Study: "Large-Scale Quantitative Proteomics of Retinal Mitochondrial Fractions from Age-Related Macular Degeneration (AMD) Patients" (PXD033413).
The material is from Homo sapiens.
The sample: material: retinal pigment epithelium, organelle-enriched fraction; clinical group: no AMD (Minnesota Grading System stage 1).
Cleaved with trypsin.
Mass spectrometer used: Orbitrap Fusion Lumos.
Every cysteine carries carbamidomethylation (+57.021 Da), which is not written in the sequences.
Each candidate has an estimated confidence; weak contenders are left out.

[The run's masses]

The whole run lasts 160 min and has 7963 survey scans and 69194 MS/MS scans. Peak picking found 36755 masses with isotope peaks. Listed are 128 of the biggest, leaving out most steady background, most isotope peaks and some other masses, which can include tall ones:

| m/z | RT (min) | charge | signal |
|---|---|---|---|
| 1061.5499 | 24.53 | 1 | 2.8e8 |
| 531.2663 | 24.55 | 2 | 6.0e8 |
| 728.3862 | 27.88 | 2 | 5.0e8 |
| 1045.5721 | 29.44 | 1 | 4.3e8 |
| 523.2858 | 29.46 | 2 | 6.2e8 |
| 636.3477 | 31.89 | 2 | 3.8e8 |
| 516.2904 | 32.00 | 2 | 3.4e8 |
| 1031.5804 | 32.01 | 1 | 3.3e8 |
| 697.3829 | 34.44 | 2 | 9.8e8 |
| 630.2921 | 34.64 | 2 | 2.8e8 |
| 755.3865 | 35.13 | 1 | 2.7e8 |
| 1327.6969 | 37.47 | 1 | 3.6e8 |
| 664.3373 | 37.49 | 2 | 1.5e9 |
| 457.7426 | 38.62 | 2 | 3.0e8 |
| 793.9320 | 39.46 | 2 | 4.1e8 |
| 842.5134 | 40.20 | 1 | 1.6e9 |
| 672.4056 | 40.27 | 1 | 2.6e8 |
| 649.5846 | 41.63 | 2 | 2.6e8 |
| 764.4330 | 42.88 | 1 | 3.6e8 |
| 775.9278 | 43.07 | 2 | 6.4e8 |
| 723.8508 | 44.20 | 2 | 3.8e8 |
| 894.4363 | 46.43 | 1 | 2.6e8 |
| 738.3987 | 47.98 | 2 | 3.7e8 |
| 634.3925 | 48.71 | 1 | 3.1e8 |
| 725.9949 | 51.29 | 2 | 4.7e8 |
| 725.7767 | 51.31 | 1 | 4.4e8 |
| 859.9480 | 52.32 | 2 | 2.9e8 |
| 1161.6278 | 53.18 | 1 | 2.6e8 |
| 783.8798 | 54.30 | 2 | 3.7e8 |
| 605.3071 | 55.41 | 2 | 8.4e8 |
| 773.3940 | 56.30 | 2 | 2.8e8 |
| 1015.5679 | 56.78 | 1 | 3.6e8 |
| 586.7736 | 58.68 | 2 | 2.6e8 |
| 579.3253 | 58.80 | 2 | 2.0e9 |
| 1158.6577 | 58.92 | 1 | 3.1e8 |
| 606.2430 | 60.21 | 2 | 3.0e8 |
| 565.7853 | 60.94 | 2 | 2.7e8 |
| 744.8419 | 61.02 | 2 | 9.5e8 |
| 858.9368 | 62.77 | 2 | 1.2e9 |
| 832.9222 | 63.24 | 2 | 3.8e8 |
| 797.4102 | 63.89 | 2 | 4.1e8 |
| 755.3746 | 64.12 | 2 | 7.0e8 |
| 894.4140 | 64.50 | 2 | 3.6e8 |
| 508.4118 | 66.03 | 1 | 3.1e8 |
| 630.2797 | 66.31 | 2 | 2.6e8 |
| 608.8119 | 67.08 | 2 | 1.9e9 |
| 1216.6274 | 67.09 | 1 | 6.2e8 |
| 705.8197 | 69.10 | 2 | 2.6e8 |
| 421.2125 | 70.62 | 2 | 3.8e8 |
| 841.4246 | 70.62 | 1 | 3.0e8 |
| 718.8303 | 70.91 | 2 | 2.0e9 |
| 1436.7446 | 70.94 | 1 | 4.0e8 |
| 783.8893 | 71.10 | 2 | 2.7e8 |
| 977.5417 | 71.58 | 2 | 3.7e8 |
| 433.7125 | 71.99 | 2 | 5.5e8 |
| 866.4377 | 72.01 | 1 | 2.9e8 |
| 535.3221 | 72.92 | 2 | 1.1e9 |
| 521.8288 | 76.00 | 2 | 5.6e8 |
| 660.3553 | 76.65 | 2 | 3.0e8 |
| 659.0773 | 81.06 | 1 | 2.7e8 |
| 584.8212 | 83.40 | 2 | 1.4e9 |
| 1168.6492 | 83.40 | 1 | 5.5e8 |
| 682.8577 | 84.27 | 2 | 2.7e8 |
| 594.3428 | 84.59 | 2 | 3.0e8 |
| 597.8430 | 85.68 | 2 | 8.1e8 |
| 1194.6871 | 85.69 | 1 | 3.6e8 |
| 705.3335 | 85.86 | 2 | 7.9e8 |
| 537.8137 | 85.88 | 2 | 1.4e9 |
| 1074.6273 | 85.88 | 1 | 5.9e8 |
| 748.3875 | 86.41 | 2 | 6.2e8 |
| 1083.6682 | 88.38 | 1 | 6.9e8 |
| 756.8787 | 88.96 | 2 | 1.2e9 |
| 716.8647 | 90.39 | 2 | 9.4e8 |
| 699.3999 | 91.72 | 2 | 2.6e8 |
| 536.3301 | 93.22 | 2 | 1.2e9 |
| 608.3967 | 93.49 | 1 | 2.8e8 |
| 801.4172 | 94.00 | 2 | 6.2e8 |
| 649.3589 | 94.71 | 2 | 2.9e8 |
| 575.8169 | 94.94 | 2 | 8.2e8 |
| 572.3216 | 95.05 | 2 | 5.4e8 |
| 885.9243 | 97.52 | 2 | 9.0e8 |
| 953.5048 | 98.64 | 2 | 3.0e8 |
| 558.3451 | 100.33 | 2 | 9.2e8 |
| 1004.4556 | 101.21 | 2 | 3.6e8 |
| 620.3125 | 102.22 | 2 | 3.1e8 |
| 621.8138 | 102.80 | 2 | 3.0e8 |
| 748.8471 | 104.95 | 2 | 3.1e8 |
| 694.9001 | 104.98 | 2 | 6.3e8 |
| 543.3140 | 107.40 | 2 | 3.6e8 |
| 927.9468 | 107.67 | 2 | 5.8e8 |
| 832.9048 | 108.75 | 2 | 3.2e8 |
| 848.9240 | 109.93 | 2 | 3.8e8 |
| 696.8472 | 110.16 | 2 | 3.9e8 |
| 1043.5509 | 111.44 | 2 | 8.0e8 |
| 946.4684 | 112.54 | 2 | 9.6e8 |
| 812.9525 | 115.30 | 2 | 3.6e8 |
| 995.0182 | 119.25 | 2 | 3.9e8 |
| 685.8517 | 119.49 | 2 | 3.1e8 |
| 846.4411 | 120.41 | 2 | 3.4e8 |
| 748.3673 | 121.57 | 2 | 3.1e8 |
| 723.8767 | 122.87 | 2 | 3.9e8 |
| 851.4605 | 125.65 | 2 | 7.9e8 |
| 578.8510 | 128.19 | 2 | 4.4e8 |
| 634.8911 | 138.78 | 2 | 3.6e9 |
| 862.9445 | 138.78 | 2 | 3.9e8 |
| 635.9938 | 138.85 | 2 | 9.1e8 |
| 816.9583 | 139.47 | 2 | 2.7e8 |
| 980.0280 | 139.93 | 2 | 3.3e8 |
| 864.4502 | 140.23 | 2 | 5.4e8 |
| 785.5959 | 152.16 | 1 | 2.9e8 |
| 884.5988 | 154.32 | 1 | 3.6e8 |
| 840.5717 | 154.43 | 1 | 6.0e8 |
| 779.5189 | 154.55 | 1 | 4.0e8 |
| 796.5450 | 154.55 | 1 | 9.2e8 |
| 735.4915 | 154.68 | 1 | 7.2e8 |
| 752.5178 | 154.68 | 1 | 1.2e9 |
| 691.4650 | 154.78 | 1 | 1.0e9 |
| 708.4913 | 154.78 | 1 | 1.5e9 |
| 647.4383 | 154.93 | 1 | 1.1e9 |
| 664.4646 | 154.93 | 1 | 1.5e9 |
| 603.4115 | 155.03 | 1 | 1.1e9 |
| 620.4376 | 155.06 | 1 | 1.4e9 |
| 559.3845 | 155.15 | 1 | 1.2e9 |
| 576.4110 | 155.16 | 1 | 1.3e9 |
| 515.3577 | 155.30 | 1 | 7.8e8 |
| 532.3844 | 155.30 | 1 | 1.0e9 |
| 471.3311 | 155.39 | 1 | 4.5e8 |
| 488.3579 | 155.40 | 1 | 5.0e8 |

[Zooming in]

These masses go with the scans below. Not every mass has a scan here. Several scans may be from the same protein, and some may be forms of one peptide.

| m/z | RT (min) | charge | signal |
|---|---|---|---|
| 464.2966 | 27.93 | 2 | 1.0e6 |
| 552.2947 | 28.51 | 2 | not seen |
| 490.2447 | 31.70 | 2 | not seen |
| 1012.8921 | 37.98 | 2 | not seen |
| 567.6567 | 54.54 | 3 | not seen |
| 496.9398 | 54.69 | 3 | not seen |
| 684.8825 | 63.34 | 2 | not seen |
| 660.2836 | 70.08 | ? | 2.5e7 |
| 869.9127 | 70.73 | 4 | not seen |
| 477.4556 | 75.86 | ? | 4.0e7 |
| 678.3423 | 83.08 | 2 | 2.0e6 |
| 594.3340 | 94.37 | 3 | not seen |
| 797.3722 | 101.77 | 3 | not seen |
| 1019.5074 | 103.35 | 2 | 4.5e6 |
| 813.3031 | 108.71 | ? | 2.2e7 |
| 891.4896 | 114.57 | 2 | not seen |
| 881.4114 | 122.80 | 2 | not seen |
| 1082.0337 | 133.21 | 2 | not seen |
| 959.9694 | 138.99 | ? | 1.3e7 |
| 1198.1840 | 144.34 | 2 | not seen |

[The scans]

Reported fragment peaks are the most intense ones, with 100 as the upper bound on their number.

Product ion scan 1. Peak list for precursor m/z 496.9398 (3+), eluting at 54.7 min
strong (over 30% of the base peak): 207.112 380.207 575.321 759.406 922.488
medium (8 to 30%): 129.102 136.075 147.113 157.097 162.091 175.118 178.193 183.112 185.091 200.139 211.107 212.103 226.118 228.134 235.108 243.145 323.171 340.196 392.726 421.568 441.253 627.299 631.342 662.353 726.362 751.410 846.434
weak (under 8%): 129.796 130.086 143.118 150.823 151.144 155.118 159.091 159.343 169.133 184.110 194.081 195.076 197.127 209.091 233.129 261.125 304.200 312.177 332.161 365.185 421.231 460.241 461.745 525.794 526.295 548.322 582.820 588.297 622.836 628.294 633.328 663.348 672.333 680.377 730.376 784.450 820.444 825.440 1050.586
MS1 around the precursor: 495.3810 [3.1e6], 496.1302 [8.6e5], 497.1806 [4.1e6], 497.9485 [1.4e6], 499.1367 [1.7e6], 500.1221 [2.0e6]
Top hit: LNPNKPVVEWHR, 99%
Interpreted peaks:
* 175.118 = y1
* 312.177 = y2
* 627.299 = y4
* 726.362 = y5
* 825.440 = y6
* 922.488 = y7
* 461.745 = y7 2+
* 1050.586 = y8
* 525.794 = y8 2+
* 582.820 = y9 2+
* 631.342 = y10 2+
* 421.231 = y10 3+
* 228.134 = b2
* 622.836 = y10-NH3 2+
* 211.107 = b2-NH3
* 200.139 = a2
* 340.196 = internal PNK
* 159.091 = imm. W

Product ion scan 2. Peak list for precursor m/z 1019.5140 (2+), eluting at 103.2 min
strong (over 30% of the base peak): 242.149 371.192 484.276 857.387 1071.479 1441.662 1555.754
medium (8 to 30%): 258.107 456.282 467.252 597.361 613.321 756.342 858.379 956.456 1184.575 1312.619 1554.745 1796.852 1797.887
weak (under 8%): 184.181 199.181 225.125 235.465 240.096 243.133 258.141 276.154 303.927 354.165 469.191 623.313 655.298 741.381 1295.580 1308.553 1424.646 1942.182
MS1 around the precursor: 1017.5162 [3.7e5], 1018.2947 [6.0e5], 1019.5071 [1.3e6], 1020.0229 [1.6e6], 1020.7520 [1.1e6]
Top hit: IQEIIEQLDVTTSEYEK, 99%
Interpreted peaks:
* 276.154 = y2
* 655.298 = y5
* 756.342 = y6
* 857.387 = y7
* 956.456 = y8
* 1071.479 = y9
* 1184.575 = y10
* 1312.619 = y11
* 1441.662 = y12
* 1554.745 = y13
* 1796.852 = y15
* 242.149 = b2
* 371.192 = b3
* 484.276 = b4
* 597.361 = b5
* 258.141 = y2-H2O
* 1295.580 = y11-NH3
* 1424.646 = y12-NH3
* 225.125 = b2-NH3
* 354.165 = b3-NH3
* 467.252 = b4-NH3
* 456.282 = a4
* 240.096 = internal QE-H2O
* 243.133 = internal EI
* 258.107 = internal QE
* 1555.754 = y13 13C

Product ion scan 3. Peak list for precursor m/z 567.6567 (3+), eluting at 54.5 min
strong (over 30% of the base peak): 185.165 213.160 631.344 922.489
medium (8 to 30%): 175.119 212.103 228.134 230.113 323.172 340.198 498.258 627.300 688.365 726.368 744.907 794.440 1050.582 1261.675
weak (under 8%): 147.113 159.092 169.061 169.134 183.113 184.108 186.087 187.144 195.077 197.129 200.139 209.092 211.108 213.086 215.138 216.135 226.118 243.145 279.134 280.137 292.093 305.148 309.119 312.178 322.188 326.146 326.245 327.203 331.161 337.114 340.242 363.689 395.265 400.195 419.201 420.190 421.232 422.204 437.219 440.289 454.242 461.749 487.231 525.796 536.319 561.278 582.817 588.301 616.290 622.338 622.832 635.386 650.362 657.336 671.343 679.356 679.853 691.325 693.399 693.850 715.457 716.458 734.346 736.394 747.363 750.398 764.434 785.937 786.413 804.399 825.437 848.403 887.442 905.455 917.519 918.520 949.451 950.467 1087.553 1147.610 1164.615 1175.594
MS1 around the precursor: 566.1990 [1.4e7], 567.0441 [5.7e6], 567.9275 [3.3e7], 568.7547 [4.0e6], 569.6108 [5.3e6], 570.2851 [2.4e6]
Compared with scan 1, this peptide measures about 212.15 Da heavier. The peaks in common include scan 1's y5, y6, y7, y7 2+, y8, y8 2+, y9 2+ and y10 2+. Moved by the same mass: that scan's b2 to 440.289 (b4 here).
Top hit: IVLNPNKPVVEWHR, 99%
Interpreted peaks:
* 175.119 = y1
* 312.178 = y2
* 498.258 = y3
* 627.300 = y4
* 726.368 = y5
* 363.689 = y5 2+
* 825.437 = y6
* 922.489 = y7
* 461.749 = y7 2+
* 1050.582 = y8
* 525.796 = y8 2+
* 582.817 = y9 2+
* 1261.675 = y10
* 631.344 = y10 2+
* 688.365 = y11 2+
* 744.907 = y12 2+
* 794.440 = y13 2+
* 213.160 = b2
* 326.245 = b3
* 440.289 = b4
* 305.148 = y4-H2O 2+
* 905.455 = y7-NH3
* 1147.610 = y9-NH3
* 622.338 = y10-H2O 2+
* 622.832 = y10-NH3 2+
* 679.356 = y11-H2O 2+
* 679.853 = y11-NH3 2+
* 736.394 = y12-NH3 2+
* 185.165 = a2
* 169.134 = internal PV-CO
* 184.108 = internal NP-CO
* 197.129 = internal PV
* 200.139 = internal LN-CO
* 212.103 = internal NP
* 228.134 = internal LN
* 243.145 = internal NK
* 326.146 = internal NPN
* 327.203 = internal VLN
* 340.198 = internal PNK
* 454.242 = internal NPNK
* 536.319 = internal PNKPV
* 635.386 = internal PNKPVV
* 159.092 = imm. W

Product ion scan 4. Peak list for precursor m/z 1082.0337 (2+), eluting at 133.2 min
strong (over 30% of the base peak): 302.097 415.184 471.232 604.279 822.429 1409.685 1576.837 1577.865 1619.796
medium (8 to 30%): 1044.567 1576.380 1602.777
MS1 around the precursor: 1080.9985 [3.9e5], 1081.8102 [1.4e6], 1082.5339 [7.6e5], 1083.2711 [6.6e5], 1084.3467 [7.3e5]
Top hit: ADDLEPIMELGRGAYGVVEK selected as M+1, 25%
Interpreted peaks:
* 822.429 = y8
* 302.097 = b3
* 415.184 = b4

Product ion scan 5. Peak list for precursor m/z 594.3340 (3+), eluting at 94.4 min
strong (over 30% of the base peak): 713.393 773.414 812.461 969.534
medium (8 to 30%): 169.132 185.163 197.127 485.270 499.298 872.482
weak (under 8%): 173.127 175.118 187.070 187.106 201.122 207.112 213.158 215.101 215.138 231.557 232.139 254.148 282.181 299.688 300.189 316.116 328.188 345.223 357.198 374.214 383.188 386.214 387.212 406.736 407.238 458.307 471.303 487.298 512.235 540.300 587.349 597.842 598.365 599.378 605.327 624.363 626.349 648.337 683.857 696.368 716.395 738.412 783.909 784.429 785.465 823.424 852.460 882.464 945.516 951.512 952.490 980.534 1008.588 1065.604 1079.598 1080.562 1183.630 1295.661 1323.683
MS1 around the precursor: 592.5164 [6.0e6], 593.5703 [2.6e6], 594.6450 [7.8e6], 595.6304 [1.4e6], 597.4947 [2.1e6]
Top hit: RTGAIVDVPVGEELLGR, 99%
Interpreted peaks:
* 175.118 = y1
* 232.139 = y2
* 345.223 = y3
* 458.307 = y4
* 587.349 = y5
* 716.395 = y6
* 773.414 = y7
* 387.212 = y7 2+
* 872.482 = y8
* 969.534 = y9
* 485.270 = y9 2+
* 1183.630 = y11
* 386.214 = b4
* 499.298 = b5
* 598.365 = b6
* 299.688 = b6 2+
* 713.393 = b7
* 357.198 = b7 2+
* 812.461 = b8
* 406.736 = b8 2+
* 1008.588 = b10
* 1065.604 = b11
* 1323.683 = b13
* 696.368 = b7-NH3
* 471.303 = a5
* 169.132 = internal VP-CO
* 187.070 = internal GE
* 187.106 = internal VD-CO
* 197.127 = internal VP
* 215.101 = internal VD
* 254.148 = internal PVG
* 316.116 = internal GEE
* 328.188 = internal IVD
* 383.188 = internal PVGE
* 512.235 = internal PVGEE
* 407.238 = b8 2+ 13C
Looks chimeric with: LVSLASEVQDLHLAQR/3 at m/z 593.66, with b2 213.158, b3 300.189, y3 374.214, y4 487.298, y9 1079.598, y11 1295.661

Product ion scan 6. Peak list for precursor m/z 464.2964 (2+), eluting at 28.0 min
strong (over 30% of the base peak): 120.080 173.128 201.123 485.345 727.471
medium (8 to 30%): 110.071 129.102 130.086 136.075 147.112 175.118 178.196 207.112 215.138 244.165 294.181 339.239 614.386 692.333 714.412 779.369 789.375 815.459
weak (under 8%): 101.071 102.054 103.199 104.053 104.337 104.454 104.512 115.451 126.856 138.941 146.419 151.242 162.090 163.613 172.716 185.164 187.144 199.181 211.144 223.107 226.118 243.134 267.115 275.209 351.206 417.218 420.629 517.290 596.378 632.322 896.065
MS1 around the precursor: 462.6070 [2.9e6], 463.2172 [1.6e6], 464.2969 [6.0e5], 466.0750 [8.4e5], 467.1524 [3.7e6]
Top hit: TVIEPLKK, 99%
Interpreted peaks:
* 147.112 = y1
* 275.209 = y2
* 485.345 = y4
* 614.386 = y5
* 727.471 = y6
* 201.123 = b2
* 129.102 = y1-H2O
* 130.086 = y1-NH3
* 596.378 = y5-H2O
* 173.128 = a2
* 211.144 = internal PL
* 215.138 = internal IE-CO
* 243.134 = internal IE
* 339.239 = internal PLK
* 102.054 = imm. E

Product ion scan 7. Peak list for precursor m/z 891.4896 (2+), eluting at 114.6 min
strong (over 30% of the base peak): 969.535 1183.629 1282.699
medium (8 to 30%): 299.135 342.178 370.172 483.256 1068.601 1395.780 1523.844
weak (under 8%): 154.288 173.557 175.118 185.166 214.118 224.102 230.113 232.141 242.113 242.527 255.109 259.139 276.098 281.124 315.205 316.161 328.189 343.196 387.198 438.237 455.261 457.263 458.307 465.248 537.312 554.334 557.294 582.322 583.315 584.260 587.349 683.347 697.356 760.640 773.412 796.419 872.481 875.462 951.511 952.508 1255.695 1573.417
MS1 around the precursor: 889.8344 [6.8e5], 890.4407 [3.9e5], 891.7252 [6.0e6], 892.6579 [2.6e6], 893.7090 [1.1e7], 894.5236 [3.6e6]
Compared with scan 5, the neutral mass is about 0.98 Da heavier. The peaks in common include that scan's y1, y2, y4, y5, y7, y8, y9 and y11. Moved by the same mass: scan 5's b4 to 387.198.
Top hit: R(cit)TGAIVDVPVGEELLGR, 90%
Interpreted peaks:
* 175.118 = y1
* 232.141 = y2
* 458.307 = y4
* 587.349 = y5
* 773.412 = y7
* 872.481 = y8
* 969.535 = y9
* 1068.601 = y10
* 1183.629 = y11
* 1282.699 = y12
* 1395.780 = y13
* 1523.844 = y15
* 259.139 = b2
* 316.161 = b3
* 387.198 = b4
* 952.508 = y9-NH3
* 583.315 = y11-H2O 2+
* 242.113 = b2-NH3
* 299.135 = b3-NH3
* 370.172 = b4-NH3
* 483.256 = b5-NH3
* 582.322 = b6-NH3
* 697.356 = b7-NH3
* 796.419 = b8-NH3
* 230.113 = internal TGA
* 343.196 = internal TGAI

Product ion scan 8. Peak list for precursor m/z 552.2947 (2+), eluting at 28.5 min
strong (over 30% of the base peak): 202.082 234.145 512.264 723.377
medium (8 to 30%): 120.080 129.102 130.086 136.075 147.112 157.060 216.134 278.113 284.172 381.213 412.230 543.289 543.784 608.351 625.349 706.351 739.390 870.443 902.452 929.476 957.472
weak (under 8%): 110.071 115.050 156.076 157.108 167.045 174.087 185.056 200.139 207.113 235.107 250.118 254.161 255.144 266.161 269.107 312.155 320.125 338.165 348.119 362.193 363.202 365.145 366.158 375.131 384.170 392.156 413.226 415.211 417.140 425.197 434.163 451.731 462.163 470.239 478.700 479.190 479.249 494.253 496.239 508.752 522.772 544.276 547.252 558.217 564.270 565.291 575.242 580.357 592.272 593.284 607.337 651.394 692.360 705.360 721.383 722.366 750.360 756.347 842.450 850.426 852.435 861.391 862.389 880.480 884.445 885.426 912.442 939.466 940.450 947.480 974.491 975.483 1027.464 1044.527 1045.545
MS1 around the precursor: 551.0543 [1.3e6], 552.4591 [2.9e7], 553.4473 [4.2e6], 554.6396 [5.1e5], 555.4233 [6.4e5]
Top hit: RPSAPVDFSK, 99%
Interpreted peaks:
* 147.112 = y1
* 234.145 = y2
* 381.213 = y3
* 496.239 = y4
* 692.360 = y6
* 850.426 = y8
* 947.480 = y9
* 254.161 = b2
* 412.230 = b4
* 255.144 = b5 2+
* 608.351 = b6
* 723.377 = b7
* 362.193 = b7 2+
* 870.443 = b8
* 957.472 = b9
* 129.102 = y1-H2O
* 130.086 = y1-NH3
* 216.134 = y2-H2O
* 363.202 = y3-H2O
* 929.476 = y9-H2O
* 705.360 = b7-H2O
* 706.351 = b7-NH3
* 852.435 = b8-H2O
* 939.466 = b9-H2O
* 940.450 = b9-NH3
* 470.239 = b9-H2O 2+
* 580.357 = a6
* 842.450 = a8
* 543.289 = precursor-H2O 2+
* 543.784 = precursor-NH3 2+
* 207.113 = internal FS-CO
* 235.107 = internal FS
* 312.155 = internal PVD
* 120.080 = imm. F
Looks chimeric with: SNYNLPMHK/2 at m/z 552.27, with b2 202.082, y2 284.172, b3 365.145, y3 415.211, b4 479.190, y4 512.264, b5 592.272, y5 625.349, y6 739.390, y7 902.452

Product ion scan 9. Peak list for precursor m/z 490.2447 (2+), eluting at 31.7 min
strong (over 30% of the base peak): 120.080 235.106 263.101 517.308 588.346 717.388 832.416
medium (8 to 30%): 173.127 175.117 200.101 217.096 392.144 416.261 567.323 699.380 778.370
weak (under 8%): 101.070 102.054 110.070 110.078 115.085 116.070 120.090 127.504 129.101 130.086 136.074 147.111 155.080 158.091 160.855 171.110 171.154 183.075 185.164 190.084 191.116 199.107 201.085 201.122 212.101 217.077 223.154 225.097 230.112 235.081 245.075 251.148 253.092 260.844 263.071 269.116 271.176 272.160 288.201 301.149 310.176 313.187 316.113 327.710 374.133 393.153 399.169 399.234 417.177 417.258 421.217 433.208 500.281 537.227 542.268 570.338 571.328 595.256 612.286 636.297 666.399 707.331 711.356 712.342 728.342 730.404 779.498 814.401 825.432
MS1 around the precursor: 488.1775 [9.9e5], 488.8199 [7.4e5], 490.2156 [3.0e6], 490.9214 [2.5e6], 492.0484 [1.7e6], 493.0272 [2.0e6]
Top hit: FDEATQLR, 99%
Interpreted peaks:
* 175.117 = y1
* 288.201 = y2
* 416.261 = y3
* 517.308 = y4
* 588.346 = y5
* 717.388 = y6
* 832.416 = y7
* 263.101 = b2
* 392.144 = b3
* 158.091 = y1-NH3
* 271.176 = y2-NH3
* 399.234 = y3-NH3
* 500.281 = y4-NH3
* 570.338 = y5-H2O
* 699.380 = y6-H2O
* 814.401 = y7-H2O
* 374.133 = b3-H2O
* 235.106 = a2
* 183.075 = internal EA-H2O
* 201.085 = internal EA
* 212.101 = internal TQ-H2O
* 230.112 = internal TQ
* 245.075 = internal DE
* 301.149 = internal ATQ
* 316.113 = internal DEA
* 101.070 = imm. Q
* 102.054 = imm. E
* 120.080 = imm. F

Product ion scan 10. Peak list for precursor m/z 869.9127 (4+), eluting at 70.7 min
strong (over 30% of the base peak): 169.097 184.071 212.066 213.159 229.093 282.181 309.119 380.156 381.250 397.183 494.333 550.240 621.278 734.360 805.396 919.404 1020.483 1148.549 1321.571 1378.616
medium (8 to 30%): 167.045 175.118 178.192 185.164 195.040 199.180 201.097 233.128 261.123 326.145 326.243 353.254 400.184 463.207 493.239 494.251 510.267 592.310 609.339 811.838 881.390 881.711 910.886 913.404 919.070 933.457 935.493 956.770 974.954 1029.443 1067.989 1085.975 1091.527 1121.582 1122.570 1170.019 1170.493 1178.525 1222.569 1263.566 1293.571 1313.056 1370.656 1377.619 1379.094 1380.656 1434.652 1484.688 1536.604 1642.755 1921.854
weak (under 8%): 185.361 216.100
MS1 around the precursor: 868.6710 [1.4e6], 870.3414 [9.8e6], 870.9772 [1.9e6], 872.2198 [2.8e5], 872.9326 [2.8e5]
Top hit: NNPAIVIIGNN(deam)GQIHYDHQNDGASQALASCQR, 85% or NNPAIVIIGN(deam)NGQIHYDHQNDGASQALASCQR, 15%
Interpreted peaks, assuming the first:
* 175.118 = y1
* 463.207 = y3
* 550.240 = y4
* 621.278 = y5
* 734.360 = y6
* 805.396 = y7
* 933.457 = y8
* 1020.483 = y9
* 1091.527 = y10
* 1148.549 = y11
* 1263.566 = y12
* 1377.619 = y13
* 1642.755 = y15
* 1029.443 = y18 2+
* 1085.975 = y19 2+
* 1178.525 = y21 2+
* 1321.571 = y24 2+
* 881.390 = y24 3+
* 919.070 = y25 3+
* 1434.652 = y26 2+
* 956.770 = y26 3+
* 229.093 = b2
* 326.145 = b3
* 397.183 = b4
* 510.267 = b5
* 609.339 = b6
* 1121.582 = b11
* 1170.019 = y21-NH3 2+
* 1313.056 = y24-NH3 2+
* 212.066 = b2-NH3
* 309.119 = b3-NH3
* 380.156 = b4-NH3
* 493.239 = b5-NH3
* 592.310 = b6-NH3
* 201.097 = a2
* 169.097 = internal PA
* 185.164 = internal IV-CO
* 213.159 = internal IV
* 282.181 = internal PAI
* 326.243 = internal IVI
* 381.250 = internal PAIV
* 400.184 = internal IGNN(deam)
* 494.333 = internal PAIVI
* 919.404 = y25 3+ 13C

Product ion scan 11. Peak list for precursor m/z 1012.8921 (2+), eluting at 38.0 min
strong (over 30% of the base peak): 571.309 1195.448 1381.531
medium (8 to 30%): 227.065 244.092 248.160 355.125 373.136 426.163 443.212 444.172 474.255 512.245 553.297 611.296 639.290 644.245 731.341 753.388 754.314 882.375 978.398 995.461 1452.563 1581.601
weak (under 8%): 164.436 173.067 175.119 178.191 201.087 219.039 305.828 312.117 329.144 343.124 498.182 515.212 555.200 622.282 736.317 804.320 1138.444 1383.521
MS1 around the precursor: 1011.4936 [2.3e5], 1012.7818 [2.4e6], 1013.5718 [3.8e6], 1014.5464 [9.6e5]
Top hit: EDQAEAWGCSCCPPETK, 99%
Interpreted peaks:
* 248.160 = y2
* 474.255 = y4
* 571.309 = y5
* 731.341 = y6
* 978.398 = y8
* 1138.444 = y9
* 1195.448 = y10
* 1381.531 = y11
* 1452.563 = y12
* 1581.601 = y13
* 373.136 = b3
* 444.172 = b4
* 644.245 = b6
* 553.297 = y5-H2O
* 227.065 = b2-H2O
* 355.125 = b3-H2O
* 426.163 = b4-H2O
* 555.200 = b5-H2O
* 201.087 = internal AE
* 244.092 = internal DQ
* 329.144 = internal QAE

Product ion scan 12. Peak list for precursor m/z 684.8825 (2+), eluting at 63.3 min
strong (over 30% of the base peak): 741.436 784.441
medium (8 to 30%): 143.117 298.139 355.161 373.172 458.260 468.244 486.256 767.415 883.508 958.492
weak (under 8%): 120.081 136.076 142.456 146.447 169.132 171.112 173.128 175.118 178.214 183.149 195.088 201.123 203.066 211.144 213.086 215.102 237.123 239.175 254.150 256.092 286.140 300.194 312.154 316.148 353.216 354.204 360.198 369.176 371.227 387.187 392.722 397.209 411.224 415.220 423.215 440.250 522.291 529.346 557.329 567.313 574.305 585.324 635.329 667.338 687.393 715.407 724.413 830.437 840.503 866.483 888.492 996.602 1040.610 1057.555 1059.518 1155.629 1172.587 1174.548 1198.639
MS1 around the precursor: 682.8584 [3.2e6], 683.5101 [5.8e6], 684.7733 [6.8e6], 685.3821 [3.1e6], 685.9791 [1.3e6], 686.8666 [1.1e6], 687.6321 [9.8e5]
Top hit: AVDSLVPIGR(cit)GQR, 90%
Interpreted peaks:
* 175.118 = y1
* 360.198 = y3
* 574.305 = y5
* 687.393 = y6
* 784.441 = y7
* 392.722 = y7 2+
* 883.508 = y8
* 996.602 = y9
* 1198.639 = y11
* 171.112 = b2
* 286.140 = b3
* 373.172 = b4
* 486.256 = b5
* 585.324 = b6
* 767.415 = y7-NH3
* 866.483 = y8-NH3
* 355.161 = b4-H2O
* 468.244 = b5-H2O
* 567.313 = b6-H2O
* 143.117 = a2
* 458.260 = a5
* 557.329 = a6
* 173.128 = internal SL-CO
* 183.149 = internal PI-CO
* 201.123 = internal SL
* 203.066 = internal DS
* 211.144 = internal PI
* 215.102 = internal VD
* 298.139 = internal DSL-H2O
* 300.194 = internal SLV
* 316.148 = internal DSL
* 415.220 = internal VDSL

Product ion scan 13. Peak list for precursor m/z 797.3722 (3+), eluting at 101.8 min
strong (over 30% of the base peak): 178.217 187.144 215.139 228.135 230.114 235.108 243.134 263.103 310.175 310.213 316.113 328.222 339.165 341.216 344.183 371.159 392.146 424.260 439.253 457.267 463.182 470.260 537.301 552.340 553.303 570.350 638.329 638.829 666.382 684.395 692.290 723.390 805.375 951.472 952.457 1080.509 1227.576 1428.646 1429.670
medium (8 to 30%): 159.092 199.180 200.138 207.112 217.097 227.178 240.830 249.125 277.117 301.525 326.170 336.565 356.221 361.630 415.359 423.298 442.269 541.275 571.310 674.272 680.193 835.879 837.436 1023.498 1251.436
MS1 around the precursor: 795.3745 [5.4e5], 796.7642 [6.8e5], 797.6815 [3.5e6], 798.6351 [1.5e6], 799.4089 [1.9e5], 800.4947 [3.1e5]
Top hit: FDEATQ(deam)LRGGSFENNWNIYK, 50% or FDEATQLRGGSFENNWNIYK selected as M+1, 15% or FDEATQLRGGSFEN(deam)NWNIYK, 15%
Interpreted peaks, assuming the first:
* 310.175 = y2
* 537.301 = y4
* 723.390 = y5
* 837.436 = y6
* 951.472 = y7
* 1080.509 = y8
* 1227.576 = y9
* 1428.646 = y12
* 263.103 = b2
* 392.146 = b3
* 463.182 = b4
* 235.108 = a2
* 316.113 = internal DEA
* 326.170 = internal TQ(deam)L-H2O
* 344.183 = internal TQ(deam)L
* 159.092 = imm. W

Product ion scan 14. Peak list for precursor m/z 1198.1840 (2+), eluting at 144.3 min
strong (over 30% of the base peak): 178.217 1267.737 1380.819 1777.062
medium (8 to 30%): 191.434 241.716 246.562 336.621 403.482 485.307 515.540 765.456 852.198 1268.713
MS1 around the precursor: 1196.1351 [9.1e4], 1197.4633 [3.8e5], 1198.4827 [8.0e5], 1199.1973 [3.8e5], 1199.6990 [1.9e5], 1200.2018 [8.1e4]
Top hit: YSLPASPSVILPIQVMLTPLQK, 60%
Interpreted peaks:
* 485.307 = y4
* 1267.737 = y11
* 1380.819 = y12
* 1777.062 = y16

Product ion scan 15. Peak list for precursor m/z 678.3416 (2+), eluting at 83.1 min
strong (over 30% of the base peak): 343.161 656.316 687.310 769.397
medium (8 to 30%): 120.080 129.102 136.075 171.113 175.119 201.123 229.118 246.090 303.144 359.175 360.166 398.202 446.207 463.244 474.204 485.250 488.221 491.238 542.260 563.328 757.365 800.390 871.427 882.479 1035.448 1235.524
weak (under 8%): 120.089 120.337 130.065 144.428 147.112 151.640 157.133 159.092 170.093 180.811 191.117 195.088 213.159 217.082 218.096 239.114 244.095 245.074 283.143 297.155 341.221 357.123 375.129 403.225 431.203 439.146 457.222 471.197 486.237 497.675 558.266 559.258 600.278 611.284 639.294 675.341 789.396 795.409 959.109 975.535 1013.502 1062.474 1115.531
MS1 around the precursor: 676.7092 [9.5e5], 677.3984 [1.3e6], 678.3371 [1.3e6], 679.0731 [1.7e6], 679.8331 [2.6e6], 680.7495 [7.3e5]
Top hit: VENMIIPAQGHF, 99%
Interpreted peaks:
* 303.144 = y2
* 360.166 = y3
* 488.221 = y4
* 559.258 = y5
* 656.316 = y6
* 769.397 = y7
* 882.479 = y8
* 229.118 = b2
* 343.161 = b3
* 474.204 = b4
* 471.197 = y4-NH3
* 639.294 = y6-NH3
* 201.123 = a2
* 446.207 = a4
* 297.155 = internal PAQ
* 357.123 = internal ENM-H2O
* 359.175 = internal NMI
* 375.129 = internal ENM
* 491.238 = internal PAQGH
* 120.080 = imm. F

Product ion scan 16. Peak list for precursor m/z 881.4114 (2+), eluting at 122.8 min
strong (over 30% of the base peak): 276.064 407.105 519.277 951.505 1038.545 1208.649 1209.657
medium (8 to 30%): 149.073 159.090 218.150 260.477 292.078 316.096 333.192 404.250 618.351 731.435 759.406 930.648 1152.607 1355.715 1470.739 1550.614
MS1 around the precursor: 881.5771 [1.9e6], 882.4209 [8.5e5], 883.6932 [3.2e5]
Top hit: MCDFGISGYLVDSVAK, 99%
Interpreted peaks:
* 218.150 = y2
* 404.250 = y4
* 519.277 = y5
* 618.351 = y6
* 731.435 = y7
* 951.505 = y9
* 1038.545 = y10
* 1208.649 = y12
* 1355.715 = y13
* 1470.739 = y14
* 292.078 = b2
* 407.105 = b3
* 276.064 = internal CD
* 1209.657 = y12 13C

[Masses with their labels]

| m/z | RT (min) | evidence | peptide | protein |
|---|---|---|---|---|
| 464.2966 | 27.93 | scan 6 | TVIEPLKK | BIN3 |
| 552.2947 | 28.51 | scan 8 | RPSAPVDFSK | MESD |
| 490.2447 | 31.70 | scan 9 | FDEATQLR | PFKL |
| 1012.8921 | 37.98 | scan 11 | EDQAEAWGCSCCPPETK | TSPAN10 |
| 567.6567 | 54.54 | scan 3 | IVLNPNKPVVEWHR | ADPGK |
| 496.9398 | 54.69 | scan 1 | LNPNKPVVEWHR | ADPGK |
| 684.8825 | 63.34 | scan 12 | AVDSLVPIGR(cit)GQR | ATP5F1A |
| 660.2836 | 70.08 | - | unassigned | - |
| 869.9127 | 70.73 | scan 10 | NNPAIVIIGNN(deam)GQIHYDHQNDGASQALASCQR (site uncertain) | LMAN1 |
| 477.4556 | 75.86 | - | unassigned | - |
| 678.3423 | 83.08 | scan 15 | VENMIIPAQGHF | LMAN1 |
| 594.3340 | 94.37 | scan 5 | RTGAIVDVPVGEELLGR | ATP5F1A |
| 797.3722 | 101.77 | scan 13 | FDEATQ(deam)LRGGSFENNWNIYK (uncertain) | PFKL |
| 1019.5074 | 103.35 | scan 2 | IQEIIEQLDVTTSEYEK | HSPD1 |
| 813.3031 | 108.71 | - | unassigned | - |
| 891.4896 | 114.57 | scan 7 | R(cit)TGAIVDVPVGEELLGR | ATP5F1A |
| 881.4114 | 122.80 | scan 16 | MCDFGISGYLVDSVAK | MAP2K6 (or a close relative) |
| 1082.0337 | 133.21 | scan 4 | ADDLEPIMELGRGAYGVVEK selected as M+1 (only a guess) | MAP2K6, if the peptide is right |
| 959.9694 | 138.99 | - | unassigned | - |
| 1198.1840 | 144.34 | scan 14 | YSLPASPSVILPIQVMLTPLQK (uncertain) | RINT1, if the peptide is right |

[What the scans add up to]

- Scans 1 and 3: 2 peptides of ADP-dependent glucokinase (ADPGK, Q9BRR6). These scans cover residues 444-457 of its 497 residues.
- Scans 5, 7 and 12: 2 peptides of ATP synthase F(1) complex subunit alpha, mitochondrial (ATP5F1A, P25705). These scans cover residues 133-149 and 195-207 of its 553 residues.
- Scans 9 and 13: 2 peptides of ATP-dependent 6-phosphofructokinase, liver type (PFKL, P17858). These scans cover residues 367-386 of its 780 residues.
- Scans 10 and 15: 2 peptides of Protein ERGIC-53 (LMAN1, P49257). These scans cover residues 161-192 and 233-244 of its 510 residues.